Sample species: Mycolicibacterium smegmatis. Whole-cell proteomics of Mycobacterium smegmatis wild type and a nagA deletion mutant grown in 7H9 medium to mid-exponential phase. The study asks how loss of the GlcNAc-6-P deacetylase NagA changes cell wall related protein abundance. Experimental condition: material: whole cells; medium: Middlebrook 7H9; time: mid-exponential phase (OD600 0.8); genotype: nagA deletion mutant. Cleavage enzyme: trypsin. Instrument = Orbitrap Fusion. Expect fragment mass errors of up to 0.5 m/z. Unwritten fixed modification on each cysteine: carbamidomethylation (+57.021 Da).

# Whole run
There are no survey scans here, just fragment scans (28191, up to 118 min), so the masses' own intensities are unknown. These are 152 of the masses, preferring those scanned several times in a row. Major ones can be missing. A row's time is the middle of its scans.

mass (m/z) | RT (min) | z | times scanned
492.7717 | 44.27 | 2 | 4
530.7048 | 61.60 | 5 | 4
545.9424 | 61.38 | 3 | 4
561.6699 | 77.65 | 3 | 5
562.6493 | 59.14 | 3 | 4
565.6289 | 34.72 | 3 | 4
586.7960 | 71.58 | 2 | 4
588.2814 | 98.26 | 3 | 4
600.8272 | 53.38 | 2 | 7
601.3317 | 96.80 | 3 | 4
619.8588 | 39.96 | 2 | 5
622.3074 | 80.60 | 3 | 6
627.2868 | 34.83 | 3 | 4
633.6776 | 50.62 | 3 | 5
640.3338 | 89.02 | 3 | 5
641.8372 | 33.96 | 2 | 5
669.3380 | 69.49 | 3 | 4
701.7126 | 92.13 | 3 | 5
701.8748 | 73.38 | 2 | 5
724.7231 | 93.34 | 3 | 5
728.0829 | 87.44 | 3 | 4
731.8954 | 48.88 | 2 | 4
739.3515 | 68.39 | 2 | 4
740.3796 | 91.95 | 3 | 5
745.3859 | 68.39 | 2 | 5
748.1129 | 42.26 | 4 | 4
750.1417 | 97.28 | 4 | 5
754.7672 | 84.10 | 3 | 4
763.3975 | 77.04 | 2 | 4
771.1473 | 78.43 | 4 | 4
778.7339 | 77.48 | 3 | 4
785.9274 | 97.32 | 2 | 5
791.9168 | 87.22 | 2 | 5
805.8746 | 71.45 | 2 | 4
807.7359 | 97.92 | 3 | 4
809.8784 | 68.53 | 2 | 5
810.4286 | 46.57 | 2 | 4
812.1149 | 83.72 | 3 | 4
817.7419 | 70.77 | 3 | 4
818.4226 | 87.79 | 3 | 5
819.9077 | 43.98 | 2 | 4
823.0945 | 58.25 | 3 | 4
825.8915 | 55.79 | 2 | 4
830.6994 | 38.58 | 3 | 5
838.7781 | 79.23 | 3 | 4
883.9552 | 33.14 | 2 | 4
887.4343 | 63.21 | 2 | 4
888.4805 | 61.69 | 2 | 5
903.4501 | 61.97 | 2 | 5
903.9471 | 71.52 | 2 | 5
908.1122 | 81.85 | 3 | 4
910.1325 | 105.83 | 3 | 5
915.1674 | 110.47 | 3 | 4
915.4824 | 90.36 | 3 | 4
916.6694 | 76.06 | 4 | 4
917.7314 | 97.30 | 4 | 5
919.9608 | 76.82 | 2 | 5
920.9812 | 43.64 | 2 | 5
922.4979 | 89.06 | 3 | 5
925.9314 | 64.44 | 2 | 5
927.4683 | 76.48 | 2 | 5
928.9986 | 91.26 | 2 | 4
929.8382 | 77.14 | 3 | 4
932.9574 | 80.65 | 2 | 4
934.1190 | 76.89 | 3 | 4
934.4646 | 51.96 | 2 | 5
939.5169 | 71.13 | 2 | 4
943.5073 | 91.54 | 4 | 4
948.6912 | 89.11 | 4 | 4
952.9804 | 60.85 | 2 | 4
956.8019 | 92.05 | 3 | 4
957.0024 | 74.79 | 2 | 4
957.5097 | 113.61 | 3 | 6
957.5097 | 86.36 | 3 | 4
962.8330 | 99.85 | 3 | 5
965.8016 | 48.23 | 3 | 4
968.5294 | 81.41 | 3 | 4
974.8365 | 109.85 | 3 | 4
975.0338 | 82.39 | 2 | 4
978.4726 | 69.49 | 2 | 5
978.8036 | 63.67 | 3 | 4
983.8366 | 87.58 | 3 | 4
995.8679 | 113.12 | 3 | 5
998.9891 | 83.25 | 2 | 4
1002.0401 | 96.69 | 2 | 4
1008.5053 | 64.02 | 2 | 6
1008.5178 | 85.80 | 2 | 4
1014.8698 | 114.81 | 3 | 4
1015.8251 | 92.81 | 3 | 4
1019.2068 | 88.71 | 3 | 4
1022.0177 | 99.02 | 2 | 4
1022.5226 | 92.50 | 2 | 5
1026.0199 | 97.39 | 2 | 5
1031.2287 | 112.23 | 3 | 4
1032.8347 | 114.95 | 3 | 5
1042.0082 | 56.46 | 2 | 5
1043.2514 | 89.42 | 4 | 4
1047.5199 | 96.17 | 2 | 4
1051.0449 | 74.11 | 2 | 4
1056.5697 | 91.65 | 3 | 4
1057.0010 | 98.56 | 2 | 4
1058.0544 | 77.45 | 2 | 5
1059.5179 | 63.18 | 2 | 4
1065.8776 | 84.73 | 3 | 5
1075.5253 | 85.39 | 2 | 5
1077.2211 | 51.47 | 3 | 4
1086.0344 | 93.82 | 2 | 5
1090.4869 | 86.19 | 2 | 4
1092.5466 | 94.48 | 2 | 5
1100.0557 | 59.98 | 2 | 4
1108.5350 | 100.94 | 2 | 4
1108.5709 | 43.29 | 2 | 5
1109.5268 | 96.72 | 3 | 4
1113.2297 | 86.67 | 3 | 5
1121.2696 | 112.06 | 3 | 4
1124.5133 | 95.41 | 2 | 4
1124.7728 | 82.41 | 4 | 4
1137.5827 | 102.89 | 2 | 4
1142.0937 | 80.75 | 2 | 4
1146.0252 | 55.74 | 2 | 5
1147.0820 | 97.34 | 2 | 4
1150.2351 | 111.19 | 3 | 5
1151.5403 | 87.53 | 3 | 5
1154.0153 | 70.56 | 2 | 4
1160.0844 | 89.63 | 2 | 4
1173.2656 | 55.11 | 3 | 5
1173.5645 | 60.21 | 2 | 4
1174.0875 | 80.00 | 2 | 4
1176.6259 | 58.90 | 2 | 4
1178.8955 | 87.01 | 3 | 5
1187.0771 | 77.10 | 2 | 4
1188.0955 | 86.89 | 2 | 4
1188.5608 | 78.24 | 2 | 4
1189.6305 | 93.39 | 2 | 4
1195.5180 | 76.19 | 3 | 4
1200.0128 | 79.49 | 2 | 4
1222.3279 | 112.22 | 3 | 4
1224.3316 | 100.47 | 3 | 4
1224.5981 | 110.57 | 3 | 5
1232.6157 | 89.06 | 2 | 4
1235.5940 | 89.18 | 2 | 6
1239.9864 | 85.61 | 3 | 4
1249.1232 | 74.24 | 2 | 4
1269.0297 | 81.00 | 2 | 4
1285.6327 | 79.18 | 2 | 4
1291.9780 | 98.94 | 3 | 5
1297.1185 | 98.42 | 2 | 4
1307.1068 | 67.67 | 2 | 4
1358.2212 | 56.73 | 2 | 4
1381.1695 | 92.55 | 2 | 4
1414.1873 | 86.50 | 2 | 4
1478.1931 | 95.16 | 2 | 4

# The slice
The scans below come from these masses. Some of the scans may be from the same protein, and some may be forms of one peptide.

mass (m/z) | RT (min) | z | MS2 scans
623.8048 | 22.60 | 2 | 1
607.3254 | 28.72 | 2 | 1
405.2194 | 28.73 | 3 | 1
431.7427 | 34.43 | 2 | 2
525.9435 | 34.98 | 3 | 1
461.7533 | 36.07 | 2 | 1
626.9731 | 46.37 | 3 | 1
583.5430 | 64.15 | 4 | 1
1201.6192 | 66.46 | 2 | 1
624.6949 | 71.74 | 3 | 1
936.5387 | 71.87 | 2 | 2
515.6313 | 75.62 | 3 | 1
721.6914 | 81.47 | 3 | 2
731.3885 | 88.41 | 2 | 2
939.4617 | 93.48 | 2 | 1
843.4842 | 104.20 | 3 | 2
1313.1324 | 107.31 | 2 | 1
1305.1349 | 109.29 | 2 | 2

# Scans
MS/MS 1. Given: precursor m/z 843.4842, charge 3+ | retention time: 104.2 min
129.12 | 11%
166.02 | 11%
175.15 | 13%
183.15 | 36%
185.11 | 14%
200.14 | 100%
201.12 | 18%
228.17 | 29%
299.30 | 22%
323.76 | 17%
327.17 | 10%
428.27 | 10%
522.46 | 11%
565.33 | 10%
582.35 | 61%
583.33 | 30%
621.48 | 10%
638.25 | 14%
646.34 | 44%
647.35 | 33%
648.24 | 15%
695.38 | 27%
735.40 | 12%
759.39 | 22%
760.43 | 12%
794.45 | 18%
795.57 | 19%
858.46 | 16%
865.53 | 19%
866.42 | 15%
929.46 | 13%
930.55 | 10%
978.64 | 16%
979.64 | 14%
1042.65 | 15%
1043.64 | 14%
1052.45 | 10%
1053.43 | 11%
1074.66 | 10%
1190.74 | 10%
Candidate sequences:
  AQVQLNVLGVHDLVLAVLPGM[+15.9949]VAR	fairly confident
Source protein: NADP-dependent 3-hydroxy acid dehydrogenase YdfG (MSMEI_4605, I7GCS8)
Fragment assignments:
mz,ion
175.15,y1+
183.15,b2-NH3+
200.14,b2+
228.17,y2-H2O+
299.30,b3+
323.76,y6++
327.17,y3-H2O+
638.25,b12++
646.34,y6+
759.39,y7+
760.43,y7+ 13C
794.45,y15-H2O++
858.46,y8+
929.46,y9+
930.55,y9+ 13C
1042.65,y10+

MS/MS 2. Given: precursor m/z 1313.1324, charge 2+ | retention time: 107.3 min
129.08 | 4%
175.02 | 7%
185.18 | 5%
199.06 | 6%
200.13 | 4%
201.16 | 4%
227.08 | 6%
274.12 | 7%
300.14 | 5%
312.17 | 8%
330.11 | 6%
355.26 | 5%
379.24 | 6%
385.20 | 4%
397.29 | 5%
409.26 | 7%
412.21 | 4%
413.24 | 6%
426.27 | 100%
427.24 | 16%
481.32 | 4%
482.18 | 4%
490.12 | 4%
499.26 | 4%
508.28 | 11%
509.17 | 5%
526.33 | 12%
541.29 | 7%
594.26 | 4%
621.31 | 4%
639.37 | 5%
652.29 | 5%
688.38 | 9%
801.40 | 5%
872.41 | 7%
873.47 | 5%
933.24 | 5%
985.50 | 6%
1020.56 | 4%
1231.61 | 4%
Candidate sequences:
  ESLLTLM[+15.9949]GPSDM[+15.9949]FGELAIFDPGPR	fairly confident
Source protein: CRP-like cAMP-activated global transcriptional regulator (MSMEG_0539, A0QPW2)
Fragment assignments:
mz,ion
175.02,y1+
199.06,b2-H2O+
330.11,b3+
409.26,y4-NH3+
426.27,y4+
427.24,y4+ 13C
526.33,b5-H2O+
541.29,y5+
639.37,b6-H2O+
688.38,y6+
801.40,y7+
872.41,y8+
873.47,y8+ 13C
985.50,y9+

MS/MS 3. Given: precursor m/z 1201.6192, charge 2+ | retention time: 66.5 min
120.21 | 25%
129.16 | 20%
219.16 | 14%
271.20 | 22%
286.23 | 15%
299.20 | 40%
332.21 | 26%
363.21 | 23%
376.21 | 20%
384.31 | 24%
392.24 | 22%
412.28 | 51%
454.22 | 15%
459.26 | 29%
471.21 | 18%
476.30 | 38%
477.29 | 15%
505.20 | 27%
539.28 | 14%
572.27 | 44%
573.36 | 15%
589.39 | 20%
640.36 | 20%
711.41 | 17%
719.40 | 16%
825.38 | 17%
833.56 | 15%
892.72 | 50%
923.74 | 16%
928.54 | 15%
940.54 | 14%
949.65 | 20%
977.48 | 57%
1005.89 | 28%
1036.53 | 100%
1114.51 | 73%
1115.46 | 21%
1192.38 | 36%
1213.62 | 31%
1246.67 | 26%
Candidate sequences:
  AGGILISGSAAGNSPIPNNATYAASK	fairly confident
Source protein: NADP-dependent 3-hydroxy acid dehydrogenase YdfG (MSMEI_4605, I7GCS8)
Fragment assignments:
mz,ion
129.16,b2+ or y1-H2O+
271.20,a4+
299.20,b4+
376.21,y4+
384.31,a5+
412.28,b5+
539.28,y5+
640.36,y6+
711.41,y7+
825.38,y8+
1036.53,y10+
1192.38,precursor-H2O++
1246.67,y12+

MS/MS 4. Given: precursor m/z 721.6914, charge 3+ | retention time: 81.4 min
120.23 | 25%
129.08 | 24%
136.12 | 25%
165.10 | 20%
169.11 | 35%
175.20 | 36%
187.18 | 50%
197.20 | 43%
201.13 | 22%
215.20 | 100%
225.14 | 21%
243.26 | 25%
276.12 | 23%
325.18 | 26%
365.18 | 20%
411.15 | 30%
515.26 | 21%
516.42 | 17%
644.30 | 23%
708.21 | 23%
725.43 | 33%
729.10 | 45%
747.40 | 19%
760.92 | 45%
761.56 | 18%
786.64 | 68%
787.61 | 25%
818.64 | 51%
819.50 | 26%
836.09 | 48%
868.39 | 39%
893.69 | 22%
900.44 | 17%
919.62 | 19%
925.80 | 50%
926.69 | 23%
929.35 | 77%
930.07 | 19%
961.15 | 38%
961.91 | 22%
Candidate sequences:
  ELADVDAAELIVTDTM[+15.9949]RER	confident
Source protein: Cytokinin riboside 5'-monophosphate phosphoribohydrolase (MSMEG_5087, A0R2E9)
Fragment assignments:
mz,ion
175.20,y1+
215.20,a2+
225.14,b2-H2O+
243.26,b2+
411.15,b4-H2O+
708.21,y5+
725.43,y12++
760.92,y13++
818.64,y14++
868.39,y15++
925.80,y16++
961.15,y17++

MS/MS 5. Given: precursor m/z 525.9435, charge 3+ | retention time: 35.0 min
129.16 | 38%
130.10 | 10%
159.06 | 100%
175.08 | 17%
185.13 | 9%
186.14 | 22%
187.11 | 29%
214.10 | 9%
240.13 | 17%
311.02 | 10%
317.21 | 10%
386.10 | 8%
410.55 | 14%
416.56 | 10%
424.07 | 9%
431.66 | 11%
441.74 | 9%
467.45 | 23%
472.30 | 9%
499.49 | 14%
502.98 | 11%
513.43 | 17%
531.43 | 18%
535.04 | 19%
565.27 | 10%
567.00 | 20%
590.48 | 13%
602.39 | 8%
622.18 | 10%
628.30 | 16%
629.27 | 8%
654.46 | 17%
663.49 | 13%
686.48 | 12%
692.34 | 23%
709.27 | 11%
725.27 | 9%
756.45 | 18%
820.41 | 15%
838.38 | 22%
Candidate sequences:
  SVEQAGALKDM[+15.9949]LAAR	confident
Source protein: Adenylate kinase (adk, A0QSH8)
Fragment assignments:
mz,ion
159.06,a2+ or y3++
175.08,y1+
187.11,b2+
317.21,y3+
467.45,y8++
502.98,y9++
531.43,y10++
567.00,y11++
692.34,y6+
756.45,b8+
820.41,y7+

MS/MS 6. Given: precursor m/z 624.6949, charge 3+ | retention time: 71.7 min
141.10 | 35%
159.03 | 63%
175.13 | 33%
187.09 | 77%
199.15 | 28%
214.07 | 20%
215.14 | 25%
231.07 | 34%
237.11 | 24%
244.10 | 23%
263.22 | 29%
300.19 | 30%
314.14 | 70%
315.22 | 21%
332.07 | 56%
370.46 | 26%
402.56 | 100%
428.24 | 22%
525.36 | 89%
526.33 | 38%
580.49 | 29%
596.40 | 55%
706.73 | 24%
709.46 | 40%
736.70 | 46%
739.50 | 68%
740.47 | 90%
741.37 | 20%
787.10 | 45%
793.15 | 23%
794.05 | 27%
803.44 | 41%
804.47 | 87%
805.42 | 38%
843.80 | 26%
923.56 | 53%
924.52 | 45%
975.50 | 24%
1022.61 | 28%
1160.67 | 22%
Candidate sequences:
  GELTGVGVHVTLLAPGPVR	confident
Source protein: NADP-dependent 3-hydroxy acid dehydrogenase YdfG (MSMEI_4605, I7GCS8)
Fragment assignments:
mz,ion
159.03,a2+
175.13,y1+
187.09,b2+
263.22,y5++
300.19,b3+
428.24,y4+
525.36,y5+
526.33,y5+ 13C
580.49,y11++
596.40,y6+
709.46,y7+
736.70,y15++
787.10,y16++
804.47,y8-H2O+
805.42,y8-H2O+ 13C
843.80,y17++
923.56,y9+
1022.61,y10+

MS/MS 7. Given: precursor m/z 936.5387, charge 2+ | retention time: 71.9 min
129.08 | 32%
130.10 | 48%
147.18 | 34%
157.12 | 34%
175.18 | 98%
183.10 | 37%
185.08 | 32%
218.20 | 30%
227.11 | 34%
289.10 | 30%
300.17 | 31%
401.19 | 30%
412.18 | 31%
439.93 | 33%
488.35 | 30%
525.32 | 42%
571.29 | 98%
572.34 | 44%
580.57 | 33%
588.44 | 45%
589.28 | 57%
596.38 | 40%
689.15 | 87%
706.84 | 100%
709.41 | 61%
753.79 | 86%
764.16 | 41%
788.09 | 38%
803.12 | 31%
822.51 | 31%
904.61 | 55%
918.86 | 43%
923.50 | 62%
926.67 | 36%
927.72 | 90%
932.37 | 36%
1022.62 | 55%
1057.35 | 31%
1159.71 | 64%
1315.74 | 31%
The same neutral mass as scan 6, in a different charge state and at about the same time. Shared peaks include that scan's b3+, y1+, y5+, y6+, y7+, y9+, y10+ and y11++.
Candidate sequences:
  GELTGVGVHVTLLAPGPVR	confident
Source protein: NADP-dependent 3-hydroxy acid dehydrogenase YdfG (MSMEI_4605, I7GCS8)
Fragment assignments:
mz,ion
157.12,y1-H2O+
175.18,y1+
300.17,b3+
401.19,b4+
525.32,y5+
580.57,y11++
596.38,y6+
709.41,y7+
822.51,y8+
923.50,y9+
927.72,precursor-H2O++
1022.62,y10+
1159.71,y11+
1315.74,y13+

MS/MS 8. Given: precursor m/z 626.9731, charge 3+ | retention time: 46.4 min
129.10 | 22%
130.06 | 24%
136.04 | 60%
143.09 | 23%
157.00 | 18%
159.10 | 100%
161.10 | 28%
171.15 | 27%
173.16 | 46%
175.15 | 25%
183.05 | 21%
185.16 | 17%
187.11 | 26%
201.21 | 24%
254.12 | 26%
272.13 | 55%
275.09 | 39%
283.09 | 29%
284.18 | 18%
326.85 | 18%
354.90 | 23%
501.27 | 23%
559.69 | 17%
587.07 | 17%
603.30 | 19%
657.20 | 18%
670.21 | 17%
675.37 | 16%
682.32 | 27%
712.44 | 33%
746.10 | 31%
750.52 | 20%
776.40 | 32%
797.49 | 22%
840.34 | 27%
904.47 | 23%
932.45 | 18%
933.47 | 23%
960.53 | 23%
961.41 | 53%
Candidate sequences:
  TSTVTALSDVQAVM[+15.9949]M[+15.9949]HR	fairly confident
Source protein: CRP-like cAMP-activated global transcriptional regulator (MSMEG_0539, A0QPW2)
Fragment assignments:
mz,ion
157.00,y1-H2O+ or y2++
161.10,a2+
171.15,b2-H2O+
175.15,y1+
272.13,b3-H2O+
559.69,y9++
603.30,y10++
746.10,y13++
776.40,y6+
904.47,y7+

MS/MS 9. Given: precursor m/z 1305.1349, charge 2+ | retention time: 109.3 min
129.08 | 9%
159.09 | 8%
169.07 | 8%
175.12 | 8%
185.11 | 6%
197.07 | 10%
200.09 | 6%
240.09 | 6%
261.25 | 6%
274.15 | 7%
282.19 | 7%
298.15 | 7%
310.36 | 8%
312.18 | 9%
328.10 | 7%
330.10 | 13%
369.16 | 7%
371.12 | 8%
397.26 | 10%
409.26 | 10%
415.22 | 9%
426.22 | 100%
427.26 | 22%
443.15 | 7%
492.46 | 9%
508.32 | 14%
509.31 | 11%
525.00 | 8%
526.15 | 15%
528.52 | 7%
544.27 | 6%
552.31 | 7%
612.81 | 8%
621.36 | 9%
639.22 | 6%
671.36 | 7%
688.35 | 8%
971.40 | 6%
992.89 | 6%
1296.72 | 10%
Against scan 2, the neutral mass is about 15.99 Da lighter. Shared peaks include that scan's b3+, y1+, y4+ and y6+.
Candidate sequences:
  ESLLTLMGPSDM[+15.9949]FGELAIFDPGPR	leaning
  ESLLTLM[+15.9949]GPSDMFGELAIFDPGPR	doubtful
Source protein: CRP-like cAMP-activated global transcriptional regulator (MSMEG_0539, A0QPW2)
Fragment assignments for the first candidate:
mz,ion
175.12,y1+
200.09,b2-NH3+
312.18,b3-H2O+ or y3-NH3+
330.10,b3+
409.26,y4-NH3+
415.22,a4+
426.22,y4+
427.26,y4+ 13C
443.15,b4+
526.15,b5-H2O+
544.27,b5+
639.22,b6-H2O+
671.36,y6-NH3+
688.35,y6+

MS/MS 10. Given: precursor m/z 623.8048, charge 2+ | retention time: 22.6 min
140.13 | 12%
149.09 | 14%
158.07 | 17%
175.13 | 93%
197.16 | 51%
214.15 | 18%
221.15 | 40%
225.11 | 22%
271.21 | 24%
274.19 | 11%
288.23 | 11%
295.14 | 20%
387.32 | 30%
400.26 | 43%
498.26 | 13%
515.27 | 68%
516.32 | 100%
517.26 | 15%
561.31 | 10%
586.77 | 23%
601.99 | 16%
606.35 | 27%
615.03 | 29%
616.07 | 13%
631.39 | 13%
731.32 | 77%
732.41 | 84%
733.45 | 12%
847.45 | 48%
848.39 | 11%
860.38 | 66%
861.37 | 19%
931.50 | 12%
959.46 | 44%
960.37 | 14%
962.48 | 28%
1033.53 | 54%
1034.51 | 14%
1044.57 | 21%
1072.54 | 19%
Candidate sequences:
  GRADDTDEVIR	confident
Source protein: Adenylate kinase (adk, A0QSH8)
Fragment assignments:
mz,ion
158.07,y1-NH3+
175.13,y1+
197.16,b2-NH3+
214.15,b2+
271.21,y2-NH3+
288.23,y2+
387.32,y3+
400.26,b4+
498.26,b5-NH3+
515.27,b5+
516.32,y4+
517.26,y4+ 13C
615.03,precursor-H2O++
631.39,y5+
731.32,b7+
732.41,y6+
733.45,y6+ 13C
847.45,y7+
848.39,y7+ 13C
860.38,b8+
861.37,b8+ 13C
959.46,b9+
960.37,b9+ 13C
962.48,y8+
1033.53,y9+
1034.51,y9+ 13C
1044.57,a10+
1072.54,b10+

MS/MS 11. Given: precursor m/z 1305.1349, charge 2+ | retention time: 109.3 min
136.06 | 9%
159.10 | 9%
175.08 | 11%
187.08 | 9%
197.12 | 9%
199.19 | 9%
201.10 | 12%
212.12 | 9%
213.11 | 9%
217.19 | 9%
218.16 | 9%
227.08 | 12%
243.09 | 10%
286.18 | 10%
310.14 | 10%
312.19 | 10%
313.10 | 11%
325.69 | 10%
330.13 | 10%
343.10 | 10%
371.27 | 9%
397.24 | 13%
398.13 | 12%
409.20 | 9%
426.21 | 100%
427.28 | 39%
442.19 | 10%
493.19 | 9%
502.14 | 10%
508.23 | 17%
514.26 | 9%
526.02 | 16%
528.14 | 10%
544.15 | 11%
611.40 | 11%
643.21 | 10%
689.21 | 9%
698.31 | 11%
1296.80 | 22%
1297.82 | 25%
Candidate sequences:
  ESLLTLMGPSDM[+15.9949]FGELAIFDPGPR	doubtful
  ESLLTLM[+15.9949]GPSDMFGELAIFDPGPR	doubtful
Source protein: CRP-like cAMP-activated global transcriptional regulator (MSMEG_0539, A0QPW2), if the peptide is right
Fragment assignments for the first candidate:
mz,ion
175.08,y1+
199.19,b2-H2O+
217.19,b2+
312.19,b3-H2O+ or y3-NH3+
330.13,b3+
409.20,y4-NH3+
426.21,y4+
427.28,y4+ 13C
544.15,b5+

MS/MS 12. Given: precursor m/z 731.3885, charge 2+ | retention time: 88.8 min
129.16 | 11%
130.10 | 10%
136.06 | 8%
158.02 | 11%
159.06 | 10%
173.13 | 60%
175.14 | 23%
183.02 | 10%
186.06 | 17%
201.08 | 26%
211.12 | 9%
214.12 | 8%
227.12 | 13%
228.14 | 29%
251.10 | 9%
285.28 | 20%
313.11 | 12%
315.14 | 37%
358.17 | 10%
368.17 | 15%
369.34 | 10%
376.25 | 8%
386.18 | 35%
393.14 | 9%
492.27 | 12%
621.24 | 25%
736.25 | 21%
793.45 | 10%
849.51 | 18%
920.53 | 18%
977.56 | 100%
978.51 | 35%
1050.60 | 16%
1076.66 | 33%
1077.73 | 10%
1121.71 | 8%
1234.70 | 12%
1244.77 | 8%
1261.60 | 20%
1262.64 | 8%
Candidate sequences:
  TVNAVGALDEVFAR	confident
Source protein: Adenylate kinase (adk, A0QSH8)
Fragment assignments:
mz,ion
158.02,y1-NH3+
173.13,a2+
175.14,y1+
183.02,b2-H2O+
201.08,b2+
228.14,y2-H2O+
315.14,b3+
358.17,a4+
368.17,b4-H2O+
376.25,y3-NH3+
386.18,b4+
393.14,y3+
492.27,y4+
621.24,y5+
736.25,y6+
849.51,y7+
920.53,y8+
977.56,y9+
978.51,y9+ 13C
1076.66,y10+
1077.73,y10+ 13C
1261.60,y12+
1262.64,y12+ 13C

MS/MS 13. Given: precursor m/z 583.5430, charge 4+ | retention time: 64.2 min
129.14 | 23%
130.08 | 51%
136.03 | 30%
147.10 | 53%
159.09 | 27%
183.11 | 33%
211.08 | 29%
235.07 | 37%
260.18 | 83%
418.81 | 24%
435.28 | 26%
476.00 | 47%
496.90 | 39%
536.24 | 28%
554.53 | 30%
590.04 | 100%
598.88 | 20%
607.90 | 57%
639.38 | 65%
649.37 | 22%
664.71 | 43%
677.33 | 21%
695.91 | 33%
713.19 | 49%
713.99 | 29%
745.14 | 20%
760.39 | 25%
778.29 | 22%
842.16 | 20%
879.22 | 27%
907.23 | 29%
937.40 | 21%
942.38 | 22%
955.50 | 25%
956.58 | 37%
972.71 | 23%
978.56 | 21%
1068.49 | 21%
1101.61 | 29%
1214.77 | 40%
Candidate sequences:
  VYREETEPLLEYYRDDLK	confident
Source protein: Adenylate kinase (adk, A0QSH8)
Fragment assignments:
mz,ion
129.14,y1-H2O+
136.03,imm(Y)
147.10,y1+
235.07,a2+
260.18,y2+
476.00,y11+++
598.88,y9-H2O++
607.90,y9++
649.37,a5+
664.71,y10++
677.33,b5+
713.19,y11++
745.14,y17+++
760.39,b6-H2O+
778.29,b6+
907.23,b7+
955.50,y7-NH3+
972.71,y7+
1101.61,y8+
1214.77,y9+

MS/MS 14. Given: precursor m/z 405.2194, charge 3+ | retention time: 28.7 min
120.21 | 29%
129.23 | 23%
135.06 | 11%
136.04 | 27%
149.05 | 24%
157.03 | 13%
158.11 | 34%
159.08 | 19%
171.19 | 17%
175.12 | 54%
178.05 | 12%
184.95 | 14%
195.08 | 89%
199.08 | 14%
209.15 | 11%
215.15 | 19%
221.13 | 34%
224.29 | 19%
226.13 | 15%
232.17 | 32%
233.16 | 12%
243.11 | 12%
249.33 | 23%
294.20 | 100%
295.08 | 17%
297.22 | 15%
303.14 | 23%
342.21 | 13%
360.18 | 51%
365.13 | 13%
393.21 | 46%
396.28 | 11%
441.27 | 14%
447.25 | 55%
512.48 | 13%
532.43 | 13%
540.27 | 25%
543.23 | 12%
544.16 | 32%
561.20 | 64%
Candidate sequences:
  GHVVFINSGAGR	confident
Source protein: Short-chain dehydrogenase/reductase SDR (MSMEI_6728, I7GGS2)
Fragment assignments:
mz,ion
120.21,imm(F)
175.12,y1+
195.08,b2+
215.15,y2-NH3+
224.29,y5++
232.17,y2+
294.20,b3+
303.14,y3+
342.21,y4-H2O+
360.18,y4+
393.21,b4+
447.25,y5+
540.27,b5+
561.20,y6+

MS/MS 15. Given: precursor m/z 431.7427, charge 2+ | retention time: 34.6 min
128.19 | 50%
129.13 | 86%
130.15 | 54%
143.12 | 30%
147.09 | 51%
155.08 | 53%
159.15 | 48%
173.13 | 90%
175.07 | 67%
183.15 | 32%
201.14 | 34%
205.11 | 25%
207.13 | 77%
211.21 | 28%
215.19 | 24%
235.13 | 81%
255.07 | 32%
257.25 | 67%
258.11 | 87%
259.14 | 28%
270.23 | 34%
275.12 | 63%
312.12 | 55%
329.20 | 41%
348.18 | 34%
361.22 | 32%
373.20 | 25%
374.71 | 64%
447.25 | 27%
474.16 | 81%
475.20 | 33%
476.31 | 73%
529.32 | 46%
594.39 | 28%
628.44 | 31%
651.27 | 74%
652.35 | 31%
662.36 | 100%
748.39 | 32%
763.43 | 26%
Candidate sequences:
  VTSVFPGR	confident
Source protein: Short-chain dehydrogenase/reductase SDR (MSMEI_6728, I7GGS2)
Fragment assignments:
mz,ion
173.13,a2+
175.07,y1+
183.15,b2-H2O+
201.14,b2+
215.19,y2-NH3+
329.20,y3+
373.20,y7-H2O++
476.31,y4+
662.36,y6+
763.43,y7+

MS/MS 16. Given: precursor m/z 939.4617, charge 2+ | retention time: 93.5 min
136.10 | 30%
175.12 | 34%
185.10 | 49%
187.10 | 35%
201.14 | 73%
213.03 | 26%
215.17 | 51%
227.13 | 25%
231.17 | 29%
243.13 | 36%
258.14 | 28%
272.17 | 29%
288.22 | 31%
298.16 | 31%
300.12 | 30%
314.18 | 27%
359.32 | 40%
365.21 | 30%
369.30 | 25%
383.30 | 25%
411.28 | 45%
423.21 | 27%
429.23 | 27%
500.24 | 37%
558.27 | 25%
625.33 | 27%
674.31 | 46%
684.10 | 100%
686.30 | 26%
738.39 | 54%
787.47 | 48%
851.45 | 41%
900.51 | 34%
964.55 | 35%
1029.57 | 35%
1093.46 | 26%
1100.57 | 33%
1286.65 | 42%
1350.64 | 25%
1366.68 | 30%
Compared with scan 4, the neutral mass is about 285.14 Da lighter. The peaks in common include scan 4's b2+ and y1+. Shifted by that mass: scan 4's y5+ to 423.21 (y3+ here).
Candidate sequences:
  ELADVDAAELIVTDTM[+15.9949]R	confident
Source protein: Cytokinin riboside 5'-monophosphate phosphoribohydrolase (MSMEG_5087, A0R2E9)
Fragment assignments:
mz,ion
175.12,y1+
215.17,a2+
243.13,b2+
314.18,b3+
411.28,b4-H2O+
423.21,y3+
429.23,b4+
625.33,b6-H2O+
686.30,a7+
738.39,y6+
851.45,y7+
964.55,y8+
1093.46,y9+
1350.64,y12+

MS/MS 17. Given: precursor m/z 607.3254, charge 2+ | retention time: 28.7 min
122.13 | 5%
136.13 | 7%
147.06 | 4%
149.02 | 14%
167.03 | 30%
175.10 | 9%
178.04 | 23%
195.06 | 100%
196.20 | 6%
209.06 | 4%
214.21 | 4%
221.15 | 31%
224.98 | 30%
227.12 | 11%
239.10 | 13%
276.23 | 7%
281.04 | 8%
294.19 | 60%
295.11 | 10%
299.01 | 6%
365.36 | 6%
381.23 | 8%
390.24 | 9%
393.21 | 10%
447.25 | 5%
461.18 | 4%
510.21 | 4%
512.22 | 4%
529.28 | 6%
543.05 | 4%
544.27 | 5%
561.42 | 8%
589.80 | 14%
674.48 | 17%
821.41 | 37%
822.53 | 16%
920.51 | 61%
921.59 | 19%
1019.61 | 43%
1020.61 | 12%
Same neutral mass as scan 14, at another charge and at about the same time. Shared peaks include scan 14's b2+, b3+, b4+, y1+, y5+ and y6+.
Candidate sequences:
  GHVVFINSGAGR	confident
Source protein: Short-chain dehydrogenase/reductase SDR (MSMEI_6728, I7GGS2)
Fragment assignments:
mz,ion
167.03,a2+
175.10,y1+
178.04,b2-NH3+
195.06,b2+
214.21,y2-H2O+
276.23,b3-H2O+
281.04,y6++
294.19,b3+
365.36,a4+
393.21,b4+
447.25,y5+
510.21,y10++
512.22,a5+
544.27,y6-NH3+
561.42,y6+
674.48,y7+
821.41,y8+
822.53,y8+ 13C
920.51,y9+
921.59,y9+ 13C
1019.61,y10+
1020.61,y10+ 13C

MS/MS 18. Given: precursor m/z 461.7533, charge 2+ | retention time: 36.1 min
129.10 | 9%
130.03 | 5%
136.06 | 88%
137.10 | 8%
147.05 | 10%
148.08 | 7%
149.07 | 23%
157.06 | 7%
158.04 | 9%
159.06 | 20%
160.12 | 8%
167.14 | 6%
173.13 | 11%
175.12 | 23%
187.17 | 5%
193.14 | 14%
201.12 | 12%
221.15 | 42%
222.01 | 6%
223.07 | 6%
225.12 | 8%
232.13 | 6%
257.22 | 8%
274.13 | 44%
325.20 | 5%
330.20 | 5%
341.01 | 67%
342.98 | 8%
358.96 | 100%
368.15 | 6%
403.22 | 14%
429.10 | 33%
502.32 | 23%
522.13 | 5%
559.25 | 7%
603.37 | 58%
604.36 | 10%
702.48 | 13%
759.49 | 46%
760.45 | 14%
Candidate sequences:
  YGVTVEVR	confident
Source protein: NADP-dependent 3-hydroxy acid dehydrogenase YdfG (MSMEI_4605, I7GCS8)
Fragment assignments:
mz,ion
157.06,y1-H2O+
158.04,y1-NH3+
175.12,y1+
193.14,a2+
221.15,b2+
257.22,y2-NH3+
274.13,y2+
403.22,y3+
502.32,y4+
603.37,y5+
604.36,y5+ 13C
702.48,y6+
759.49,y7+
760.45,y7+ 13C

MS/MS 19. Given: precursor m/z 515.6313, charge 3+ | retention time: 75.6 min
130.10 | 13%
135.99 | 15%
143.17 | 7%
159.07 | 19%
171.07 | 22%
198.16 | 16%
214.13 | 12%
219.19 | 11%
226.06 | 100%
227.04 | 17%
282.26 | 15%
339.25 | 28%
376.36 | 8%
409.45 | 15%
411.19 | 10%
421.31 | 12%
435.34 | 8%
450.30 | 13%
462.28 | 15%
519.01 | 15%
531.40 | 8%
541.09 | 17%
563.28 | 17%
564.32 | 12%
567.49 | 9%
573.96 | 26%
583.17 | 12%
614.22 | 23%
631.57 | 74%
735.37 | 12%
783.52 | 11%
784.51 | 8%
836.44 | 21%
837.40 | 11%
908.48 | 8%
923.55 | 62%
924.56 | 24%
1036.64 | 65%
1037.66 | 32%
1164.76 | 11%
Candidate sequences:
  LGIPQISTGDLFRK	confident
Source protein: Adenylate kinase (adk, A0QSH8)
Fragment assignments:
mz,ion
130.10,y1-NH3+
143.17,a2+
171.07,b2+
226.06,y3++
282.26,y4++
421.31,y11+++
450.30,y3+
462.28,y8++
519.01,y9++
563.28,y4+
573.96,y10-H2O++
583.17,y10++
631.57,y11++
735.37,y6+
836.44,y7+
837.40,y7+ 13C
923.55,y8+
924.56,y8+ 13C
1036.64,y9+
1037.66,y9+ 13C
1164.76,y10+

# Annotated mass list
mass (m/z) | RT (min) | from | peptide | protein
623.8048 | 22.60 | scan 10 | GRADDTDEVIR | adk
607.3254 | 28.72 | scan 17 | GHVVFINSGAGR | Short-chain dehydrogenase/reductase SDR (I7GGS2)
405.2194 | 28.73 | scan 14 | GHVVFINSGAGR | Short-chain dehydrogenase/reductase SDR (I7GGS2)
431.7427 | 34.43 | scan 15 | VTSVFPGR | Short-chain dehydrogenase/reductase SDR (I7GGS2)
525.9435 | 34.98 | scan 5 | SVEQAGALKDM[+15.9949]LAAR | adk
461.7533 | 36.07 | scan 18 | YGVTVEVR | NADP-dependent 3-hydroxy acid dehydrogenase YdfG (I7GCS8)
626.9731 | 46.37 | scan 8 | TSTVTALSDVQAVM[+15.9949]M[+15.9949]HR | CRP-like cAMP-activated global transcriptional regulator (A0QPW2)
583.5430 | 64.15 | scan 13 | VYREETEPLLEYYRDDLK | adk
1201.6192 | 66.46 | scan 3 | AGGILISGSAAGNSPIPNNATYAASK | NADP-dependent 3-hydroxy acid dehydrogenase YdfG (I7GCS8)
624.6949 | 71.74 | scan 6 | GELTGVGVHVTLLAPGPVR | NADP-dependent 3-hydroxy acid dehydrogenase YdfG (I7GCS8)
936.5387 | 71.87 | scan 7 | GELTGVGVHVTLLAPGPVR | NADP-dependent 3-hydroxy acid dehydrogenase YdfG (I7GCS8)
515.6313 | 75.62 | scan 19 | LGIPQISTGDLFRK | adk
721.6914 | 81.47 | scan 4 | ELADVDAAELIVTDTM[+15.9949]RER | Cytokinin riboside 5'-monophosphate phosphoribohydrolase (A0R2E9)
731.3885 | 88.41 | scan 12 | TVNAVGALDEVFAR | adk
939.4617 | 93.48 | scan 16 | ELADVDAAELIVTDTM[+15.9949]R | Cytokinin riboside 5'-monophosphate phosphoribohydrolase (A0R2E9)
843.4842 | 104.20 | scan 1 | AQVQLNVLGVHDLVLAVLPGM[+15.9949]VAR | NADP-dependent 3-hydroxy acid dehydrogenase YdfG (I7GCS8)
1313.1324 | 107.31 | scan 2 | ESLLTLM[+15.9949]GPSDM[+15.9949]FGELAIFDPGPR | CRP-like cAMP-activated global transcriptional regulator (A0QPW2)
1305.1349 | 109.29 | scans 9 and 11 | ESLLTLMGPSDM[+15.9949]FGELAIFDPGPR (site uncertain) | CRP-like cAMP-activated global transcriptional regulator (A0QPW2)

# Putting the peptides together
- Scans 1, 3, 6, 7 and 18: 4 peptides of NADP-dependent 3-hydroxy acid dehydrogenase YdfG (MSMEI_4605, I7GCS8). These scans cover residues 57-64, 111-134, 136-161 and 173-191 of its 268 residues.
- Scans 2, 8 and 9: 2 peptides of CRP-like cAMP-activated global transcriptional regulator (MSMEG_0539, A0QPW2). These scans cover residues 66-106 of its 224 residues. Scan 11 may belong here too.
- Scans 4 and 16: 2 peptides of Cytokinin riboside 5'-monophosphate phosphoribohydrolase (MSMEG_5087, A0R2E9). These scans cover residues 87-105 of its 194 residues.
- Scans 5, 10, 12, 13 and 19: 5 peptides of Adenylate kinase (adk, A0QSH8). These scans cover residues 24-37, 89-103, 128-138 and 143-174 of its 181 residues.
- Scans 14, 15 and 17: 2 peptides of Short-chain dehydrogenase/reductase SDR (MSMEI_6728, I7GGS2). These scans cover residues 119-130 and 162-169 of its 221 residues.